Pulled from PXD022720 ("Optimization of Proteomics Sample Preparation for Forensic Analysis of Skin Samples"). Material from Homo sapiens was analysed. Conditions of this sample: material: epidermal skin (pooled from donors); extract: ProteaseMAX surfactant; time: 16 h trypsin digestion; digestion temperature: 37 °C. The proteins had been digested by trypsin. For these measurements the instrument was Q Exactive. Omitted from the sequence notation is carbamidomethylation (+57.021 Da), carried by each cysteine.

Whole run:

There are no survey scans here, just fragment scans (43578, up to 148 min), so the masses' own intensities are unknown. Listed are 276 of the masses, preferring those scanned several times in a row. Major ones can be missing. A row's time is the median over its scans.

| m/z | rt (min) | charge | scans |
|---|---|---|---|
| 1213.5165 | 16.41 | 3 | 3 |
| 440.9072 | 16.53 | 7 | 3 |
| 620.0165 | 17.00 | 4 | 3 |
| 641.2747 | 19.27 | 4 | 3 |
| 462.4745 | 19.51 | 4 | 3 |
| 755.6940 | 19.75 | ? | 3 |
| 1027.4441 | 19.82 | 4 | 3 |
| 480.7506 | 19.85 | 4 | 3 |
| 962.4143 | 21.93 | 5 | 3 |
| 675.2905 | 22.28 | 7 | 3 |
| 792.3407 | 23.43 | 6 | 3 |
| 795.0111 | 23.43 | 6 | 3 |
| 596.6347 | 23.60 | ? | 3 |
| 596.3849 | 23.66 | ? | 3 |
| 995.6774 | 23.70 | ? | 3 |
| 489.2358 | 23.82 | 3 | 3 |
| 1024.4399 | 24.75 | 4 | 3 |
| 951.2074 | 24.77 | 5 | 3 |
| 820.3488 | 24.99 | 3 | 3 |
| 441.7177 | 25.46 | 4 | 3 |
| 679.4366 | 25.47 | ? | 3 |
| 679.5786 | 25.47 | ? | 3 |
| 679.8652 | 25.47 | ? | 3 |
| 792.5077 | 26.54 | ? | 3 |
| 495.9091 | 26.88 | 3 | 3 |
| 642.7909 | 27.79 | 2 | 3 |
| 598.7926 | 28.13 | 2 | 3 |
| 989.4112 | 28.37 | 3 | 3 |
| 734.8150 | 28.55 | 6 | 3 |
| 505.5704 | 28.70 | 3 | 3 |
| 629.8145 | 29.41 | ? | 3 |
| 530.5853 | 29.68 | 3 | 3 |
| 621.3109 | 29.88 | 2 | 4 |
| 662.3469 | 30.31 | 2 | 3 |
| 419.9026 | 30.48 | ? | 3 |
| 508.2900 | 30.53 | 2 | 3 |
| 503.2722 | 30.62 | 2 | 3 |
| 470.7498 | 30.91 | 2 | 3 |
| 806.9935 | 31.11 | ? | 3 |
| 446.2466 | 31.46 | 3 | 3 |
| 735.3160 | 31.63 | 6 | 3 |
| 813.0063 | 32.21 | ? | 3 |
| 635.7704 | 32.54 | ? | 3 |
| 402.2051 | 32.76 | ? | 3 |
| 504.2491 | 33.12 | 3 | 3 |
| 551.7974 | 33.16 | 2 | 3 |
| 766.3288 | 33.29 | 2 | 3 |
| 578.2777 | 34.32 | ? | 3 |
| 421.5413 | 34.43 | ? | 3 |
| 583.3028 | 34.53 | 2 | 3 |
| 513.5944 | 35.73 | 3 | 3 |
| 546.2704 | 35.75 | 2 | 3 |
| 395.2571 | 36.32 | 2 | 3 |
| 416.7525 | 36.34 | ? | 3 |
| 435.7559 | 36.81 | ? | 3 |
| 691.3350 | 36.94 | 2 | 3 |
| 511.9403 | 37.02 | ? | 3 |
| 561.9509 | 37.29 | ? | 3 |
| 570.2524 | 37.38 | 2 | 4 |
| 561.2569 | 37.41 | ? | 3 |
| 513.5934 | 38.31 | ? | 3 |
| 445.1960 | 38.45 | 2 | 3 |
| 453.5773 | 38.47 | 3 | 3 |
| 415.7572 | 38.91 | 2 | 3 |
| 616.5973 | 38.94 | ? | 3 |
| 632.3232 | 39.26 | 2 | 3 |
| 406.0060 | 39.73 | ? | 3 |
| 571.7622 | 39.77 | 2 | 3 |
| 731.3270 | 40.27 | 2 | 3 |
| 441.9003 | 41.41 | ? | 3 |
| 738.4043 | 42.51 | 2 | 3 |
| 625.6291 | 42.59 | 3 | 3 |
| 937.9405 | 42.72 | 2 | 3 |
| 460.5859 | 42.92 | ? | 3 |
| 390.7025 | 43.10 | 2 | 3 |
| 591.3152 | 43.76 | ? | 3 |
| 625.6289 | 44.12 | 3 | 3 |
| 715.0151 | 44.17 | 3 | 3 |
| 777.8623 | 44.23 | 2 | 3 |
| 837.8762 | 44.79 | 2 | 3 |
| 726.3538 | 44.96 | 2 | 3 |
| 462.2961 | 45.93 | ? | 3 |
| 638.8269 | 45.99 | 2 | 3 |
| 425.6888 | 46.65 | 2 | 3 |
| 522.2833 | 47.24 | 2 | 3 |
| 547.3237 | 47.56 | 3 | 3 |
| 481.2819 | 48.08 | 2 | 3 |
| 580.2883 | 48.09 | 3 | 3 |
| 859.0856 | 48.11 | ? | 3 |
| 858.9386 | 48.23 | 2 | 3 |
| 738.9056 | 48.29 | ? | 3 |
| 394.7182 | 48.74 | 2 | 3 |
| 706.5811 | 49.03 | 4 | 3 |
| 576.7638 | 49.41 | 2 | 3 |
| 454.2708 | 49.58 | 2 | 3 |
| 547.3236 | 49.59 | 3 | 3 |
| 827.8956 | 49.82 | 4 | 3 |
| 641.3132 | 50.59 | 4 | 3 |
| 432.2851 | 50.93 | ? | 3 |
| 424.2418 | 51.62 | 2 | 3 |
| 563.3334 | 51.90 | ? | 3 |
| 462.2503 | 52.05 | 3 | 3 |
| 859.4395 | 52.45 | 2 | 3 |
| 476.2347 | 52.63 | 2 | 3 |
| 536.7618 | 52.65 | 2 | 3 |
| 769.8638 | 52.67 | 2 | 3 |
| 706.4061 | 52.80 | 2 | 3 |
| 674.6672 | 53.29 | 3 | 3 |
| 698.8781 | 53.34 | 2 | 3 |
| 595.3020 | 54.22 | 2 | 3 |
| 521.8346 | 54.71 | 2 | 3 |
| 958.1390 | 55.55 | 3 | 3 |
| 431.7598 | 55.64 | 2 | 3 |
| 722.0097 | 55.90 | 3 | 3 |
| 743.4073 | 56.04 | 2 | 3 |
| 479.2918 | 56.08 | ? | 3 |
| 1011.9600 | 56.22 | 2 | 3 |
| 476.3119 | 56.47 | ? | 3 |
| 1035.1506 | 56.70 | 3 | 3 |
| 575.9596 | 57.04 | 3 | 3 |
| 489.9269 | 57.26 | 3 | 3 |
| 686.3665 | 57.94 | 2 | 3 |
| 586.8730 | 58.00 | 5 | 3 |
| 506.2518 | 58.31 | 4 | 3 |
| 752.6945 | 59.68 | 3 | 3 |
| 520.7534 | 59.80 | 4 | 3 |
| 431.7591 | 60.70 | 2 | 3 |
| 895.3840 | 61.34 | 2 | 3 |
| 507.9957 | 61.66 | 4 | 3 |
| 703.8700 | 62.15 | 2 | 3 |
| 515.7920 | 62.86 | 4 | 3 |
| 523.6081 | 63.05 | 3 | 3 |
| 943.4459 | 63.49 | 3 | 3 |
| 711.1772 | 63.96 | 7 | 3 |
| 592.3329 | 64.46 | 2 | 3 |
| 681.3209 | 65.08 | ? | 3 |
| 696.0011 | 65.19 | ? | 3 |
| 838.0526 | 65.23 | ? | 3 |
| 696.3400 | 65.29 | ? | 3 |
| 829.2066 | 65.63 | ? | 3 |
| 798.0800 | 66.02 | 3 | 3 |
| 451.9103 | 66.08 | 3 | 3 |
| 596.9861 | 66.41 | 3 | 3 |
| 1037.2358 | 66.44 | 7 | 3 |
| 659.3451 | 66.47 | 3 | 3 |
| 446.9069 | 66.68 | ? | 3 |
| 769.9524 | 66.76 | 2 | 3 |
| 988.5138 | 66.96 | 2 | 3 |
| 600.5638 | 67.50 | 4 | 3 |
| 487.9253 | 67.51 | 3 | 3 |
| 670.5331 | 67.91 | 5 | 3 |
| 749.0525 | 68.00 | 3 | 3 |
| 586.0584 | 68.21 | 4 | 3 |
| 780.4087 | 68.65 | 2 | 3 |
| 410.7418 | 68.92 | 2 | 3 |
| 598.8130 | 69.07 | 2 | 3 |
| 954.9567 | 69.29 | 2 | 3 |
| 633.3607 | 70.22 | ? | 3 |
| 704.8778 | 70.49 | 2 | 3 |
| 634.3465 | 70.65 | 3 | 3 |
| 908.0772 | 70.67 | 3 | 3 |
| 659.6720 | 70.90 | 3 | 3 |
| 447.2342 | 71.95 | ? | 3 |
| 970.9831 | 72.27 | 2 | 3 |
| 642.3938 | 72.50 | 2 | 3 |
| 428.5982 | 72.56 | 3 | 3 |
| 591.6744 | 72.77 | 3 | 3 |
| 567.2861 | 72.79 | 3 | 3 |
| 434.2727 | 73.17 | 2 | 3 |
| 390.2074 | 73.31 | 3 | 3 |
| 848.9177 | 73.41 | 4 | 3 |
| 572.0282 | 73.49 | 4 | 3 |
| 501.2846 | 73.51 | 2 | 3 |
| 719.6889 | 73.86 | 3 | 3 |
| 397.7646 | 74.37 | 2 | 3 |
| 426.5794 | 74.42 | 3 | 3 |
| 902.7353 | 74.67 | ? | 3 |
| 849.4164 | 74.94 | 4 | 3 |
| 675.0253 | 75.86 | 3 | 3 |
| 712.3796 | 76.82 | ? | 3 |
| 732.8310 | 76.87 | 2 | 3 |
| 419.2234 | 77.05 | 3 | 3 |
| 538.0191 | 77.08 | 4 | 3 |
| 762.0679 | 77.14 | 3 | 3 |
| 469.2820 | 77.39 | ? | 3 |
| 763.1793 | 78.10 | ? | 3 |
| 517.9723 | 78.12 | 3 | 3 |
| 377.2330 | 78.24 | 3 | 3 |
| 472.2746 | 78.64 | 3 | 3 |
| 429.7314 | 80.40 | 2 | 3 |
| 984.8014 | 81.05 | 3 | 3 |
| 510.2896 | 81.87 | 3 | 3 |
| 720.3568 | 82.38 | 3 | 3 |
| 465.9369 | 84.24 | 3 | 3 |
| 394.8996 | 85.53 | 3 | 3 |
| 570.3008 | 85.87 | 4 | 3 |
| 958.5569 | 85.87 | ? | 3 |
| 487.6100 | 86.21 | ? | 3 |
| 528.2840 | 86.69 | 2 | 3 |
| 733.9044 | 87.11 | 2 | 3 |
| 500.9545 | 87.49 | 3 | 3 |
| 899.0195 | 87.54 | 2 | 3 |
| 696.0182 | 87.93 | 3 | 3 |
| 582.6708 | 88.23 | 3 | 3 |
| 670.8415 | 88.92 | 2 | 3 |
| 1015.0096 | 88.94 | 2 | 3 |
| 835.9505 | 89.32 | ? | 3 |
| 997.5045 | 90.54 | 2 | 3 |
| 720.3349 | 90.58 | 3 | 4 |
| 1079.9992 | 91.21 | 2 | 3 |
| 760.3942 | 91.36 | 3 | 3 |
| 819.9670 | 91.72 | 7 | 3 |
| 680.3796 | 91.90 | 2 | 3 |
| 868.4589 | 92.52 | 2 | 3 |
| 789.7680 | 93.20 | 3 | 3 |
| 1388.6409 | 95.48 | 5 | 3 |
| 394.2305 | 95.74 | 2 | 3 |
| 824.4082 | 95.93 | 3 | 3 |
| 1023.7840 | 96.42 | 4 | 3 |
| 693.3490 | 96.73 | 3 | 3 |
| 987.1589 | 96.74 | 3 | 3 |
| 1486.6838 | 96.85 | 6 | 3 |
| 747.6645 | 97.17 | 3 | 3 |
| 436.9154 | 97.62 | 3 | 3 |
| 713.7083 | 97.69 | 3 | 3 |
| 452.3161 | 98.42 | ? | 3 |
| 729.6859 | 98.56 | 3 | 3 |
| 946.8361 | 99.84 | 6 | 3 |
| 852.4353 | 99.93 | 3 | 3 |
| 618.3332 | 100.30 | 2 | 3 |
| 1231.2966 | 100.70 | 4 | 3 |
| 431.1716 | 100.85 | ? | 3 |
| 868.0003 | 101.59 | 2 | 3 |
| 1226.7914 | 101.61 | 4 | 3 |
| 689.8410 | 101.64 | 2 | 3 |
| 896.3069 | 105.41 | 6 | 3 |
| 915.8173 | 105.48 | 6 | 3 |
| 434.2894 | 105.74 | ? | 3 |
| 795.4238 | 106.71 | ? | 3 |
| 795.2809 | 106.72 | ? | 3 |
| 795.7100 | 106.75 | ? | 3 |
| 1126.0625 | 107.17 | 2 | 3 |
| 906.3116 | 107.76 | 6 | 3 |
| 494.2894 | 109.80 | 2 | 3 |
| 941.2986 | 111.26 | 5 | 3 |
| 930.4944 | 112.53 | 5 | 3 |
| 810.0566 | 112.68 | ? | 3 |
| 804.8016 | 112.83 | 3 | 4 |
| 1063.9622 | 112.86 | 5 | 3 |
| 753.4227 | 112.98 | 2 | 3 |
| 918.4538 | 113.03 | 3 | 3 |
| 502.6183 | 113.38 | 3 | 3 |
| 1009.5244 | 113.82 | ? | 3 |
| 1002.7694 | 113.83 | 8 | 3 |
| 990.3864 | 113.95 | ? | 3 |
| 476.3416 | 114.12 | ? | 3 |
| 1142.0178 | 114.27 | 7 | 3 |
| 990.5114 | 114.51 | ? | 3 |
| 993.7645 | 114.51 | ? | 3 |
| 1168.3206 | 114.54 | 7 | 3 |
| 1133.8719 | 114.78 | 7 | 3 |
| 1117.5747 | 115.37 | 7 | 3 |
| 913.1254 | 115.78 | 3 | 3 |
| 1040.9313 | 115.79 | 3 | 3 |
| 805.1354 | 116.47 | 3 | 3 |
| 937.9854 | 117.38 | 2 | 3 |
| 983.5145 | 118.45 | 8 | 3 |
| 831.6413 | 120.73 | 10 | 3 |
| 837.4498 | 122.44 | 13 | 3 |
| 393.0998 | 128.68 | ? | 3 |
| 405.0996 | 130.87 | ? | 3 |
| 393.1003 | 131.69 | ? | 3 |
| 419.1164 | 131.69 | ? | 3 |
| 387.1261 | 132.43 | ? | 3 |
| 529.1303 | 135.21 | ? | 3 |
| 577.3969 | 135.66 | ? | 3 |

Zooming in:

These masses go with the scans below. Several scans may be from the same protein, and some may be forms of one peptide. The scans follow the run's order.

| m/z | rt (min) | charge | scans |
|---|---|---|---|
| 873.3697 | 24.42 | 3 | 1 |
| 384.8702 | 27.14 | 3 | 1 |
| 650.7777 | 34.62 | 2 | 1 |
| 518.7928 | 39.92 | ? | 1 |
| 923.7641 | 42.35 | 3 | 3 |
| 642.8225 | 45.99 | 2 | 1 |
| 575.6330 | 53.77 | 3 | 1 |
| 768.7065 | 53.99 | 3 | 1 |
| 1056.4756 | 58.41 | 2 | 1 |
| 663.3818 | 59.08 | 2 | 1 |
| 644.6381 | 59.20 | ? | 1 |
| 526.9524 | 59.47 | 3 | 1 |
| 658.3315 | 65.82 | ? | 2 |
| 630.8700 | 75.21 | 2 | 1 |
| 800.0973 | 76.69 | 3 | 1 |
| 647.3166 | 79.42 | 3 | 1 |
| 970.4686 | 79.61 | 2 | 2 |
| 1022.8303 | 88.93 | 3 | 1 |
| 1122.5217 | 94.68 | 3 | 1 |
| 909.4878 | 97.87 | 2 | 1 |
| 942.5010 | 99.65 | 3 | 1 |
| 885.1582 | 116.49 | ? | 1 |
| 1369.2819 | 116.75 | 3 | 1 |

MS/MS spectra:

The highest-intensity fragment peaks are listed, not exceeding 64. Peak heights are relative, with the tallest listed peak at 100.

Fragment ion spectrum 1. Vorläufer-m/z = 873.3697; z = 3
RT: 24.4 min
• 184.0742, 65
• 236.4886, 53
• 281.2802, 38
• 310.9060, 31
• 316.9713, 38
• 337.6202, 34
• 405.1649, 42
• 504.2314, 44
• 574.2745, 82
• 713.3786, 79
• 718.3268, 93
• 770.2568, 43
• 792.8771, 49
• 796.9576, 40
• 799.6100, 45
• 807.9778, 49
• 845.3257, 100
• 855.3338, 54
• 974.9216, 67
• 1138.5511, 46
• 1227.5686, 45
Fragment annotation: no assignments
Suggested sequence: no confident match

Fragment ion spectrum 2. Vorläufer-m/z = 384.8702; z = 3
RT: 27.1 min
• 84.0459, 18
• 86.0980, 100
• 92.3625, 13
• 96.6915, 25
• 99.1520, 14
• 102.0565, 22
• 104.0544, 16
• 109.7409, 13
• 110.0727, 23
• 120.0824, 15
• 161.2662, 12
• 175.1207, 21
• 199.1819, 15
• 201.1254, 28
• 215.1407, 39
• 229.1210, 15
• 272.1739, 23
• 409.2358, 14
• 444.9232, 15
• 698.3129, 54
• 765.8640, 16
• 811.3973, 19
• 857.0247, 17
Fragment annotation: 175.12 = y1+ | 272.17 = y2+ | 409.24 = y3+ | 698.31 = y5+ | 811.40 = y6+ | 229.12 = b2+ | 201.13 = a2+ | 84.05 = immonium E-H2O | 86.10 = immonium L/I | 102.06 = immonium E | 110.07 = immonium H
Suggested sequence: VEILCEHPR (prob. 0.99)
From: Galectin-related protein (LGALSL, Q3ZCW2)

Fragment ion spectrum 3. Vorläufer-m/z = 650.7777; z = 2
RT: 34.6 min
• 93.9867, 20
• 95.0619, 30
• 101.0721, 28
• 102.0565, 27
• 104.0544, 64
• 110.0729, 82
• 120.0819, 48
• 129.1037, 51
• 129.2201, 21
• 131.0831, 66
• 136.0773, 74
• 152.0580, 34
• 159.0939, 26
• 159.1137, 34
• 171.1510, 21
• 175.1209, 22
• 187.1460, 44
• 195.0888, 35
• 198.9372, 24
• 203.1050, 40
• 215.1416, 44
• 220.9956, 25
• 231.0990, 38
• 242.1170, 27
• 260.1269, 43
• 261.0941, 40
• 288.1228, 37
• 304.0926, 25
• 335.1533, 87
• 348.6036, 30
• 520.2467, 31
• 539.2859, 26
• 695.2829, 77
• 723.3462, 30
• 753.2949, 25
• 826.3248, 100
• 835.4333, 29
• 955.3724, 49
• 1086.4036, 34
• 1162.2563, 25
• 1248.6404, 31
Fragment annotation: 175.12 = y1+ | 335.15 = y2+ | 695.28 = y6+ | 826.32 = y7+ | 955.37 = y8+ | 1086.40 = y9+ | 215.14 = b2+ | 187.15 = a2+ | 102.06 = immonium E | 104.05 = immonium M
Suggested sequence: LTMEMGSTDCR (prob. 0.99)
From: Cystatin-M (CST6, Q15828)

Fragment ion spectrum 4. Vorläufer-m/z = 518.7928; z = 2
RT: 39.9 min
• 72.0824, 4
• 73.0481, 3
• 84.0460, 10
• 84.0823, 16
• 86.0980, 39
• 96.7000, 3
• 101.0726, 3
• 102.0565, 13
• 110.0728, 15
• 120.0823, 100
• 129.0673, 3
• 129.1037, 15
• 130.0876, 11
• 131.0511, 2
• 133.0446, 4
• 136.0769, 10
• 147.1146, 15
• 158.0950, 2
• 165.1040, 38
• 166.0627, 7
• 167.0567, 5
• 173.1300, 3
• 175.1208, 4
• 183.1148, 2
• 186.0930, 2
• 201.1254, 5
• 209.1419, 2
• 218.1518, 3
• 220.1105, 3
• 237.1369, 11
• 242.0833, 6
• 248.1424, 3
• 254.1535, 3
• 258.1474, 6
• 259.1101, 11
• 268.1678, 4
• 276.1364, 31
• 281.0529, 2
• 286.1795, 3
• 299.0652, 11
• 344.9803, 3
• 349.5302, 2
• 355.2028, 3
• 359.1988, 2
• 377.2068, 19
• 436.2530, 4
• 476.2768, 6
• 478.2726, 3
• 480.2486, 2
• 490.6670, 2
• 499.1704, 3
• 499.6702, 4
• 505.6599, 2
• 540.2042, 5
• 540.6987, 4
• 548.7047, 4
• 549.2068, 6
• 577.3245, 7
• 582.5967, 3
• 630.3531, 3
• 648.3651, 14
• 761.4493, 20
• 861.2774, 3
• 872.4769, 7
Fragment annotation: 147.11 = y1+ | 377.21 = y3+ | 476.28 = y4+ | 577.32 = y5+ | 648.37 = y6+ | 761.45 = y7+ | 276.14 = b2+ | 129.10 = y1-H2O+ | 130.09 = y1-NH3+ | 258.15 = y2-H2O+ | 359.20 = y3-H2O+ | 630.35 = y6-H2O+ | 872.48 = y8-NH3+ | 436.25 = y8-H2O++ | 259.11 = b2-NH3+ | 248.14 = a2+ | 173.13 = int TV-CO | 183.11 = int TV-H2O | 201.13 = int TV | 268.17 = int IAT-H2O | 286.18 = int IAT | 72.08 = immonium V | 84.05 = immonium E-H2O | 84.08 = immonium K-NH3 | 86.10 = immonium L/I | 101.07 = immonium Q | 102.06 = immonium E | 120.08 = immonium F
Suggested sequence: FQIATVTEK (prob. 0.99)
From: Proteasome subunit beta type-4 (PSMB4, P28070)

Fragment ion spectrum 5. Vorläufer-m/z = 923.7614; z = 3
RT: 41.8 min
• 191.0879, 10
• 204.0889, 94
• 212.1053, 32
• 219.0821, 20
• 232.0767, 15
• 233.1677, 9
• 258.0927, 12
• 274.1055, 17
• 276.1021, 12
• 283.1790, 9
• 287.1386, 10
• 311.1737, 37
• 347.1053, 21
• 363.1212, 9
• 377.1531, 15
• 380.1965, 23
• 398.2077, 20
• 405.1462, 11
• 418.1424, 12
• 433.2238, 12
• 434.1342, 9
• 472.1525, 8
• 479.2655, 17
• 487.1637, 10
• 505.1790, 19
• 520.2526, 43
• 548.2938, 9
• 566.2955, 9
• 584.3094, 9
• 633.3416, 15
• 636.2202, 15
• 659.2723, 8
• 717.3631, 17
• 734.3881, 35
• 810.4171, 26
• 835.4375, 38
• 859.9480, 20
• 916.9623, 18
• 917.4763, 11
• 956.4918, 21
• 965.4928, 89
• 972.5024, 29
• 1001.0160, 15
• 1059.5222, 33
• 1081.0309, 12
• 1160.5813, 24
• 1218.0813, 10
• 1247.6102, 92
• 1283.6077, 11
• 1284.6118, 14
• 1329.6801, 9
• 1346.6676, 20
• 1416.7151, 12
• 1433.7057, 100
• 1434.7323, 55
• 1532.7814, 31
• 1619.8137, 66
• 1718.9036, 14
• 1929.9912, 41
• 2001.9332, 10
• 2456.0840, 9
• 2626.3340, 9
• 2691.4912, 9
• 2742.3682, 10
Fragment annotation: no assignments
Suggested sequence: no peptide assigned

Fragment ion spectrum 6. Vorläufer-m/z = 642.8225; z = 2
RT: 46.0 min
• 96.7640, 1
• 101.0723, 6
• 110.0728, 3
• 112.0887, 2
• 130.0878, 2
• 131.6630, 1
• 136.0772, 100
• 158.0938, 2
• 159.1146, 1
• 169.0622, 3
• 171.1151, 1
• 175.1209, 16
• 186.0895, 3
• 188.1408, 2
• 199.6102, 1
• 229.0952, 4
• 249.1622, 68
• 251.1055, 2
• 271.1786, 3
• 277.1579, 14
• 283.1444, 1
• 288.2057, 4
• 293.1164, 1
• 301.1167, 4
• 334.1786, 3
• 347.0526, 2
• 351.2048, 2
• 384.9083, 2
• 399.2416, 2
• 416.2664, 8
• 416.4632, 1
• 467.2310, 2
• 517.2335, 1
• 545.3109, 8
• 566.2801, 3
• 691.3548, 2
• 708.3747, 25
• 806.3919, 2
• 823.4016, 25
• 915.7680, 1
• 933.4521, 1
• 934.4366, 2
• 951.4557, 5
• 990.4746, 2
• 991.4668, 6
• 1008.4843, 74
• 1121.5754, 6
Fragment annotation: 175.12 = y1+ | 288.21 = y2+ | 416.27 = y3+ | 545.31 = y4+ | 708.37 = y5+ | 823.40 = y6+ | 951.46 = y7+ | 1008.48 = y8+ | 1121.58 = y9+ | 277.16 = b2+ | 334.18 = b3+ | 158.09 = y1-NH3+ | 271.18 = y2-NH3+ | 399.24 = y3-NH3+ | 691.35 = y5-NH3+ | 933.45 = y7-H2O+ | 934.44 = y7-NH3+ | 467.23 = y7-H2O++ | 990.47 = y8-H2O+ | 991.47 = y8-NH3+ | 249.16 = a2+ | 171.12 = int LG | 186.09 = int GQ | 293.12 = int YE | 301.12 = int GQD | 101.07 = immonium Q | 112.09 = immonium R-NH3 | 136.08 = immonium Y
Suggested sequence: YLGQDYEQLR (prob. 0.99)
From: Calpain-1 catalytic subunit (CAPN1, P07384)

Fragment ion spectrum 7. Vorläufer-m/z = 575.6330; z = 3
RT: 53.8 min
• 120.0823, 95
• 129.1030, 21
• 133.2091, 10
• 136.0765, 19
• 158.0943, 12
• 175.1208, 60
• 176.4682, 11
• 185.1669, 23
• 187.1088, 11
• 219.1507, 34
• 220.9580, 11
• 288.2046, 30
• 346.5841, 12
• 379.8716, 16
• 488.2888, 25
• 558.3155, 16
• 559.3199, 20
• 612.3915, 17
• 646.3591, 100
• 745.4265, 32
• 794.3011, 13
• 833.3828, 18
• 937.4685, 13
Fragment annotation: 175.12 = y1+ | 288.20 = y2+ | 488.29 = y4+ | 559.32 = y5+ | 646.36 = y6+ | 745.43 = y7+ | 833.38 = b8+ | 158.09 = y1-NH3+ | 219.15 = a2+ | 187.11 = int VS | 120.08 = immonium F
Suggested sequence: VFDKDGNGFVSAAELR (prob. 0.90)
From: Calmodulin-like protein 3 (CALML3, P27482)

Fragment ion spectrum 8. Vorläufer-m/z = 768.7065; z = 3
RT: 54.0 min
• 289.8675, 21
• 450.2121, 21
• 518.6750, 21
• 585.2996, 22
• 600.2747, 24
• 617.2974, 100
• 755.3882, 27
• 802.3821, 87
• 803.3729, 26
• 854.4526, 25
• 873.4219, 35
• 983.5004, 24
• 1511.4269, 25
Fragment annotation: 617.30 = y5+ | 802.38 = y7+ | 873.42 = y8+ | 755.39 = b6+ | 854.45 = b7+ | 983.50 = b8+ | 585.30 = b10++ | 600.27 = y5-NH3+
Suggested sequence: KFYQTSVESVDFANAPEESR (prob. 0.90)
From: Serpin B3 (SERPINB3, P29508)

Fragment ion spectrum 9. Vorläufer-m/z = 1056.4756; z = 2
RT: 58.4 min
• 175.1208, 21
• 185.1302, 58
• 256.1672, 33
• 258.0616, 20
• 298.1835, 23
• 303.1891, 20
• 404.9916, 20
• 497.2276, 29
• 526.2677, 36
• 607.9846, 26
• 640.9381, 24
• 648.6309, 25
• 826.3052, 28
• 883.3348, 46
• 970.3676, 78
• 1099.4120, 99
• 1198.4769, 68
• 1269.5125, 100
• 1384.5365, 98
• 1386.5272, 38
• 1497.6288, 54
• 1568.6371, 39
Fragment annotation: 175.12 = y1+ | 826.31 = y6+ | 883.33 = y7+ | 970.37 = y8+ | 1099.41 = y9+ | 1198.48 = y10+ | 1269.51 = y11+ | 1384.54 = y12+ | 1497.63 = y13+ | 1568.64 = y14+ | 185.13 = b2+ | 256.17 = b3+ | 526.27 = b7-H2O+
Suggested sequence: ALASGGSALDAVESGCAMCER (prob. 0.99)
From: N(4)-(beta-N-acetylglucosaminyl)-L-asparaginase (AGA, P20933)

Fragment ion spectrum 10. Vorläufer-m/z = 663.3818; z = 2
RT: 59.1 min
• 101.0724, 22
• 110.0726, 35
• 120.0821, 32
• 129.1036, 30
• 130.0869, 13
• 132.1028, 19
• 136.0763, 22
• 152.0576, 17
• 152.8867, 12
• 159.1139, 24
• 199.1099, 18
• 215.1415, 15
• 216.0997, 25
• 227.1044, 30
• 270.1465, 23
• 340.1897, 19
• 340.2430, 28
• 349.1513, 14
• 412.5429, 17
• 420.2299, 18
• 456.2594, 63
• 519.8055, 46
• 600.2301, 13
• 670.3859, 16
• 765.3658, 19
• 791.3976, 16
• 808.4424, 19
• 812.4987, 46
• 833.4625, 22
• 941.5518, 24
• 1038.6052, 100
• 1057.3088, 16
Fragment annotation: 132.10 = y1+ | 812.50 = y8+ | 941.55 = y9+ | 1038.61 = y10+ | 519.81 = y10++ | 270.15 = b3-H2O+ | 340.19 = int LPE | 456.26 = int EGIR
Suggested sequence: SSLPEGIRPGTVL (prob. 0.90)
From: Galectin-7 (LGALS7, P47929)

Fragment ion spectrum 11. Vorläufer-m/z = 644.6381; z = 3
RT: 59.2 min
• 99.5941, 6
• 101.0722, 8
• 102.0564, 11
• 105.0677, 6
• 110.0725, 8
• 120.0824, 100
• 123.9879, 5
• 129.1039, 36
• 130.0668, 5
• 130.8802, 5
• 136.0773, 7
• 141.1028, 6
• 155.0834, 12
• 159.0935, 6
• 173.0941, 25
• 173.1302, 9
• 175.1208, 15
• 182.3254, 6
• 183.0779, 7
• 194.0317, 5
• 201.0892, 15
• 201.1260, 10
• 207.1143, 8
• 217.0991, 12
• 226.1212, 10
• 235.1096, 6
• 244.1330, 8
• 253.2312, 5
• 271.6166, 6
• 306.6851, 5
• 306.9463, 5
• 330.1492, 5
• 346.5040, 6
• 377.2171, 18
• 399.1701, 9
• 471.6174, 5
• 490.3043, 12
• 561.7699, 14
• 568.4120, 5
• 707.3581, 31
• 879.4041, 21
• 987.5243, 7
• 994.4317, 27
Fragment annotation: 175.12 = y1+ | 377.22 = y3+ | 490.30 = y4+ | 707.36 = y6+ | 879.40 = y8+ | 994.43 = y9+ | 561.77 = y10++ | 201.09 = b2+ | 183.08 = b2-H2O+ | 330.15 = b3-H2O+ | 102.06 = a1+ | 173.09 = a2+ | 173.13 = int SL-CO | 201.13 = int SL | 207.11 = int FS-CO | 217.10 = int FS-H2O | 235.11 = int FS | 244.13 = int DK | 120.08 = immonium F
Suggested sequence: EAFSLFDKDGDGCITTR (prob. 0.99)
From: Calmodulin-like protein 3 (CALML3, P27482)

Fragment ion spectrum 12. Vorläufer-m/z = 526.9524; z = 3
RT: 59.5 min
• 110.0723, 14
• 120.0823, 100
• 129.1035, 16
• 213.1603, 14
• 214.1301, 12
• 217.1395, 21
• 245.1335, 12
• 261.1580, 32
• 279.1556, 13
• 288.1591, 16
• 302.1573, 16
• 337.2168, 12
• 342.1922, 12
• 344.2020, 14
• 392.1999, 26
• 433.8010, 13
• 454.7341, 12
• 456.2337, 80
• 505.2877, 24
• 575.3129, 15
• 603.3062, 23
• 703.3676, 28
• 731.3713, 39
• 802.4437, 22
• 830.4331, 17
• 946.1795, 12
Fragment annotation: 261.16 = y2+ | 392.20 = y3+ | 505.29 = y4+ | 214.13 = b2+ | 342.19 = b3+ | 456.23 = b4+ | 603.31 = b5+ | 302.16 = b5++ | 731.37 = b6+ | 830.43 = b7+ | 129.10 = y1-H2O+ | 703.37 = y12-NH3++ | 575.31 = a5+ | 802.44 = a7+ | 213.16 = int VL | 217.14 = int LM-CO | 245.13 = int LM | 344.20 = int VLM | 120.08 = immonium F
Suggested sequence: RGQNFQVLMIMNK (prob. 0.99)
From: Protein-glutamine gamma-glutamyltransferase E (TGM3, Q08188)

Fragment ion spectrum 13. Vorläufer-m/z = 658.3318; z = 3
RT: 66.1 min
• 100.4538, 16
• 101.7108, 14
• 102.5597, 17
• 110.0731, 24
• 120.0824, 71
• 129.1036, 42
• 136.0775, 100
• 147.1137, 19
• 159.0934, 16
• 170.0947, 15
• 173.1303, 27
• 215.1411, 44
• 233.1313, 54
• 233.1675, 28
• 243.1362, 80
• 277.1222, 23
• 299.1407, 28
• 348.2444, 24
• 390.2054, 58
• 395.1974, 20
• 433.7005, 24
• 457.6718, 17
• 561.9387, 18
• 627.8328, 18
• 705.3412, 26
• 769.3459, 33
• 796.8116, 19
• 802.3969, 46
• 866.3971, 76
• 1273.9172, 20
Fragment annotation: 147.11 = y1+ | 395.20 = y3+ | 769.35 = y7+ | 866.40 = y8+ | 433.70 = y8++ | 243.14 = b2+ | 390.21 = b3+ | 129.10 = y1-H2O+ | 705.34 = y7-CH4SO+ | 802.40 = y8-CH4SO+ | 215.14 = a2+ | 277.12 = int EF | 120.08 = immonium F | 136.08 = immonium Y
Suggested sequence: LEFIVSTGPYPSESAM[+15.9949]TK (prob. 0.90)
From: Protein-glutamine gamma-glutamyltransferase E (TGM3, Q08188)

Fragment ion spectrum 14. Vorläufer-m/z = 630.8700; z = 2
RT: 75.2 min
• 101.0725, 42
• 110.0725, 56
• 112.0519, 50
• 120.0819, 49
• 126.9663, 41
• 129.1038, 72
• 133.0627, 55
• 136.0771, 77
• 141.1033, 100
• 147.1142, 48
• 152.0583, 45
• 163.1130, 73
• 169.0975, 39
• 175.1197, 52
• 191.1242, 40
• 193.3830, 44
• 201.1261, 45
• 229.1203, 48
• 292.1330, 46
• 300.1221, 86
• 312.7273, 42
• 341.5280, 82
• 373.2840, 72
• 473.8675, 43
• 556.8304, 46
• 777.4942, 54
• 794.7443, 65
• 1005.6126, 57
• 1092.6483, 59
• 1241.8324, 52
Fragment annotation: 147.11 = y1+ | 373.28 = y3+ | 777.49 = y6+ | 1005.61 = y8+ | 1092.65 = y9+ | 169.10 = b2+ | 129.10 = y1-H2O+ | 141.10 = a2+ | 300.12 = int PSD | 101.07 = immonium Q | 136.08 = immonium Y
Suggested sequence: APSDLYQIILK (prob. 0.90)
From: Calpain-1 catalytic subunit (CAPN1, P07384)

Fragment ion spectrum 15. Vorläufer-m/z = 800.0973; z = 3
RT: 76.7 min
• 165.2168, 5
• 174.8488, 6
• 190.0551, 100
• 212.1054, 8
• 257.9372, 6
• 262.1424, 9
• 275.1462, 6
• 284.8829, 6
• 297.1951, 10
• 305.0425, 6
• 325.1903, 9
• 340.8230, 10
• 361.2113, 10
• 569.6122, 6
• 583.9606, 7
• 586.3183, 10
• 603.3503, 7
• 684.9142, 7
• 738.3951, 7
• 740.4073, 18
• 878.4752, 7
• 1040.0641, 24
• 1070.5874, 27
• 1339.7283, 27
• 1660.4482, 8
Fragment annotation: no assignments
Suggested sequence: no reliable match

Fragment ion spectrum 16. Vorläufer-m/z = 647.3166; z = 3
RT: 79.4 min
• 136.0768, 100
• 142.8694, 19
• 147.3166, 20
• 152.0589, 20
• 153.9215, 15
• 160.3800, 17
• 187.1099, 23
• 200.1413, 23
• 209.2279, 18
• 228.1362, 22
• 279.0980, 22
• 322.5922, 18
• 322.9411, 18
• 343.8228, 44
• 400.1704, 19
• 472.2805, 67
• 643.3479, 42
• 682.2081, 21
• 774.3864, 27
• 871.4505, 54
Fragment annotation: 472.28 = y4+ | 643.35 = y6+ | 774.39 = y7+ | 871.45 = y8+ | 228.14 = b2+ | 200.14 = a2+ | 187.11 = int SV | 279.10 = int YD | 400.17 = int PMGN | 136.08 = immonium Y
Suggested sequence: NLSVDVYYDPMGNPLDK (prob. 0.90)
From: Protein-glutamine gamma-glutamyltransferase E (TGM3, Q08188)

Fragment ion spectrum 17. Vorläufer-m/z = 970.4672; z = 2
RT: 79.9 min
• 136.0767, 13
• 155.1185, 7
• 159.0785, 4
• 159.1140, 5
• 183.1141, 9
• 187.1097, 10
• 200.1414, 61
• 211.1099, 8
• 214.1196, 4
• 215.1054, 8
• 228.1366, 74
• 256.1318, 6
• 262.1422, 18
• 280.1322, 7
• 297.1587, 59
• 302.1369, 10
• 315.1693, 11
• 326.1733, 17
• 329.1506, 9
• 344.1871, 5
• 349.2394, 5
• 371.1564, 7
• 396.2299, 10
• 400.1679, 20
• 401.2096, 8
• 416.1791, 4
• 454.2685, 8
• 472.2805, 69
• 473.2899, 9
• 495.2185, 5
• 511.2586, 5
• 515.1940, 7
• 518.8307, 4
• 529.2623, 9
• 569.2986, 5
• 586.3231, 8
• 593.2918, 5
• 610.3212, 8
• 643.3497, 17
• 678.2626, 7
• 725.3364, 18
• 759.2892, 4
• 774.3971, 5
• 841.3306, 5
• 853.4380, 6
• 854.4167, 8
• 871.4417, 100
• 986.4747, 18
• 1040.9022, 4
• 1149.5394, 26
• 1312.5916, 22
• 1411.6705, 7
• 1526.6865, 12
The same neutral mass as scan 16, in a different charge state and at about the same time. Shared peaks include scan 16's b2+, y4+, y6+, y7+ and y8+.
Fragment annotation: 262.14 = y2+ | 472.28 = y4+ | 586.32 = y5+ | 643.35 = y6+ | 774.40 = y7+ | 871.44 = y8+ | 986.47 = y9+ | 1149.54 = y10+ | 1312.59 = y11+ | 1411.67 = y12+ | 1526.69 = y13+ | 228.14 = b2+ | 315.17 = b3+ | 529.26 = b5+ | 454.27 = y4-H2O+ | 569.30 = y5-NH3+ | 853.44 = y8-H2O+ | 854.42 = y8-NH3+ | 211.11 = b2-NH3+ | 297.16 = b3-H2O+ | 396.23 = b4-H2O+ | 511.26 = b5-H2O+ | 610.32 = b6-H2O+ | 200.14 = a2+ | 159.11 = int SV-CO | 187.11 = int SV | 215.11 = int VD | 302.14 = int SVD | 326.17 = int PLD | 400.17 = int PMGN | 401.21 = int SVDV | 136.08 = immonium Y
Suggested sequence: NLSVDVYYDPMGNPLDK (prob. 0.99)
From: Protein-glutamine gamma-glutamyltransferase E (TGM3, Q08188)

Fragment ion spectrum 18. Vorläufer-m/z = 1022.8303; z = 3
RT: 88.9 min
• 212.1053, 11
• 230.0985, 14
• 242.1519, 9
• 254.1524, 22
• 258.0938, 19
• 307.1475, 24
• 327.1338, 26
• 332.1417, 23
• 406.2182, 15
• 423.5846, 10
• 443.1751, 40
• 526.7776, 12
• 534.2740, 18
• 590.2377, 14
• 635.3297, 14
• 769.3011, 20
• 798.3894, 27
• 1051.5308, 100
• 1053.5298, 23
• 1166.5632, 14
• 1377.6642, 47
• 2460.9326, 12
Fragment annotation: 307.15 = y2+ | 406.22 = y3+ | 534.27 = y4+ | 635.33 = y5+ | 798.39 = y6+ | 1051.53 = y9+ | 1166.56 = y10+ | 1377.66 = y12+ | 254.15 = b3-H2O+ | 212.11 = int PN | 230.10 = int PC-CO | 242.15 = int LQ | 258.09 = int PC | 327.13 = int PND | 443.18 = int PCGQ
Suggested sequence: GTLQGLVSWGTFPCGQPNDPGVYTQVCK (prob. 0.90)
From: Kallikrein-7 (KLK7, P49862)

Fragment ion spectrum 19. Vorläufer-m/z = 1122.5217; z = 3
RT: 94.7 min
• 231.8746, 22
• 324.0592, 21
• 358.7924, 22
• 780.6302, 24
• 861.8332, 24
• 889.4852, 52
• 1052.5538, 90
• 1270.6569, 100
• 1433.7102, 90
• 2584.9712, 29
Fragment annotation: 1270.66 = y10+ | 1052.55 = y17++
Suggested sequence: YSDESGNMDFDNFISCLVRLDAM[+15.9949]FRAFK via the M+1 peak (prob. 0.55) or another sequence or form (prob. 0.45)
From: Calpain small subunit 1 (CAPNS1, P04632), if the peptide is right

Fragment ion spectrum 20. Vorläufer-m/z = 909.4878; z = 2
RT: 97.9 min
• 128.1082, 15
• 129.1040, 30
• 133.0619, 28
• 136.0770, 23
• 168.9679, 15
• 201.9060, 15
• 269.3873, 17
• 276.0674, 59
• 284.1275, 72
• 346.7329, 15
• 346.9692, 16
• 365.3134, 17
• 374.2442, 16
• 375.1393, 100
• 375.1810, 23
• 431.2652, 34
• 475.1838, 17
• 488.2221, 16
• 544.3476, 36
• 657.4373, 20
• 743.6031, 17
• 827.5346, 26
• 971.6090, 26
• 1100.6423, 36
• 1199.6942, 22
Fragment annotation: 374.24 = y3+ | 431.27 = y4+ | 544.35 = y5+ | 657.44 = y6+ | 827.53 = y8+ | 971.61 = y10+ | 1100.64 = y11+ | 1199.69 = y12+ | 276.07 = b2+ | 375.14 = b3+ | 488.22 = b4+ | 129.10 = y1-H2O+
Suggested sequence: DCVLMVEGSGLLLGNLK (prob. 0.99)
From: Protein-glutamine gamma-glutamyltransferase E (TGM3, Q08188)

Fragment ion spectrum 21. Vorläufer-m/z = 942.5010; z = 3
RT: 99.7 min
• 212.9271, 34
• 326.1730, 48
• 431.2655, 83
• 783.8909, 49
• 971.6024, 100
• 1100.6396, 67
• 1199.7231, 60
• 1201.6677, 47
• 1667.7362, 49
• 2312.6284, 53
Against scan 20, the neutral mass is about 1007.52 Da heavier. Shared peaks include scan 20's y4+, y10+ and y11+.
Fragment annotation: 431.27 = y4+ | 971.60 = y10+ | 1100.64 = y11+ | 1199.72 = y12+ | 326.17 = int PLD
Suggested sequence: SNPLDEPVRDCVLMVEGSGLLLGNLK (prob. 0.60) or another sequence or form (prob. 0.40)
From: Protein-glutamine gamma-glutamyltransferase E (TGM3, Q08188), if the peptide is right

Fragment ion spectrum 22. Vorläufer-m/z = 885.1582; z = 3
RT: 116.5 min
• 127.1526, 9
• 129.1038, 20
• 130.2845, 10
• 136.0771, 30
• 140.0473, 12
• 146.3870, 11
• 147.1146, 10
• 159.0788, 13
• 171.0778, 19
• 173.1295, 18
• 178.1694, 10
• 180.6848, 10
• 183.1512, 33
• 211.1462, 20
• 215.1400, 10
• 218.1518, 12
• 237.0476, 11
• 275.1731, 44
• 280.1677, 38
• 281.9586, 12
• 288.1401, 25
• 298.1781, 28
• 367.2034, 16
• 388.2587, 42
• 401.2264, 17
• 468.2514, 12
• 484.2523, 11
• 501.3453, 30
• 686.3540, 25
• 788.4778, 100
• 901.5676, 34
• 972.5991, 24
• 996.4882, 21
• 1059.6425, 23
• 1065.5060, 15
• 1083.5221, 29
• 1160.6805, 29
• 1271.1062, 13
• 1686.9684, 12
Fragment annotation: 147.11 = y1+ | 218.15 = y2+ | 275.17 = y3+ | 388.26 = y4+ | 501.35 = y5+ | 788.48 = y8+ | 901.57 = y9+ | 972.60 = y10+ | 1059.64 = y11+ | 1160.68 = y12+ | 686.35 = b6+ | 996.49 = b8+ | 1083.52 = b9+ | 129.10 = y1-H2O+ | 1065.51 = b9-H2O+ | 159.08 = int SA | 183.15 = int PI-CO | 211.15 = int PI | 215.14 = int IT | 280.17 = int SPI-H2O | 288.14 = int GMV | 298.18 = int SPI | 401.23 = int LGMV | 136.08 = immonium Y
Suggested sequence: SKENNIFYSPISITSALGMVLLGAK (prob. 0.99)
From: Serpin B3 (SERPINB3, P29508) (or a close relative)

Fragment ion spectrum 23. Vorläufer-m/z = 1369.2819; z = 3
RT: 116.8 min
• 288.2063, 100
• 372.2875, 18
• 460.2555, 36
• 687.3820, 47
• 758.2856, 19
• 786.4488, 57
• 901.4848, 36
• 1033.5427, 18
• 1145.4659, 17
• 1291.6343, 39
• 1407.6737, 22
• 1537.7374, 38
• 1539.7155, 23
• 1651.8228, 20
Fragment annotation: 288.21 = y2+ | 460.26 = y4+ | 687.38 = y7+ | 786.45 = y8+ | 901.48 = y9+ | 1291.63 = y13+ | 1537.74 = y15+ | 758.29 = b7-H2O+
Suggested sequence: EQCDGSVGFGGSPDELGETTLDAMIMDGTTMDVGAVGDLR via the M+2 peak (prob. 0.60) or another sequence or form (prob. 0.40)
From: N(4)-(beta-N-acetylglucosaminyl)-L-asparaginase (AGA, P20933), if the peptide is right

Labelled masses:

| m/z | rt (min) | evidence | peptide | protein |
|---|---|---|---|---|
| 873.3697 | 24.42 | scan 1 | unlabelled | - |
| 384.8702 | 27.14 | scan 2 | VEILCEHPR | LGALSL |
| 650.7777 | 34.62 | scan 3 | LTMEMGSTDCR | CST6 |
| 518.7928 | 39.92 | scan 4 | FQIATVTEK | PSMB4 |
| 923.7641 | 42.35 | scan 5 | unlabelled | - |
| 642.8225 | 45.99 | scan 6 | YLGQDYEQLR | CAPN1 |
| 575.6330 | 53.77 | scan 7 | VFDKDGNGFVSAAELR | CALML3 |
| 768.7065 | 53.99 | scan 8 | KFYQTSVESVDFANAPEESR | SERPINB3 |
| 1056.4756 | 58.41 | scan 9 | ALASGGSALDAVESGCAMCER | AGA |
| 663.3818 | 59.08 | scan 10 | SSLPEGIRPGTVL | LGALS7 |
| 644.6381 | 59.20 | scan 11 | EAFSLFDKDGDGCITTR | CALML3 |
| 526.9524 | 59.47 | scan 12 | RGQNFQVLMIMNK | TGM3 |
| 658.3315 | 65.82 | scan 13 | LEFIVSTGPYPSESAM[+15.9949]TK | TGM3 |
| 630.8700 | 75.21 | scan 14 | APSDLYQIILK | CAPN1 |
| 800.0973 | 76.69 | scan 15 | unlabelled | - |
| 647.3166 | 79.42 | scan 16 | NLSVDVYYDPMGNPLDK | TGM3 |
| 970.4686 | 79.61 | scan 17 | NLSVDVYYDPMGNPLDK | TGM3 |
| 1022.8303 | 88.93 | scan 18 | GTLQGLVSWGTFPCGQPNDPGVYTQVCK | KLK7 |
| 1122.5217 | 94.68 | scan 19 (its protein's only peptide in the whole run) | YSDESGNMDFDNFISCLVRLDAM[+15.9949]FRAFK via the M+1 peak (uncertain) | CAPNS1, if the peptide is right (rests on one peptide) |
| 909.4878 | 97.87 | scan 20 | DCVLMVEGSGLLLGNLK | TGM3 |
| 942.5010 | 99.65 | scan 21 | SNPLDEPVRDCVLMVEGSGLLLGNLK (uncertain) | TGM3, if the peptide is right |
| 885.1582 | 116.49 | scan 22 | SKENNIFYSPISITSALGMVLLGAK | SERPINB3 (or a close relative) |
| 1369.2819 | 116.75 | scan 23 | EQCDGSVGFGGSPDELGETTLDAMIMDGTTMDVGAVGDLR via the M+2 peak (uncertain) | AGA, if the peptide is right |

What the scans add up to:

- Scans 6 and 14: 2 peptides of Calpain-1 catalytic subunit (CAPN1, P07384). These scans cover residues 37-46 and 230-240 of its 714 residues.
- Scans 7 and 11: 2 peptides of Calmodulin-like protein 3 (CALML3, P27482). These scans cover residues 15-31 and 92-107 of its 149 residues.
- Scans 8 and 22: 2 peptides of Serpin B3 (SERPINB3, P29508). These scans cover residues 22-46 and 125-144 of its 390 residues. 1 of the peptides could also come from a close relative.
- Scans 12, 13, 16, 17 and 20: 4 peptides of Protein-glutamine gamma-glutamyltransferase E (TGM3, Q08188). These scans cover residues 34-46, 54-71, 306-322 and 627-643 of its 693 residues. Scan 21 may belong here too.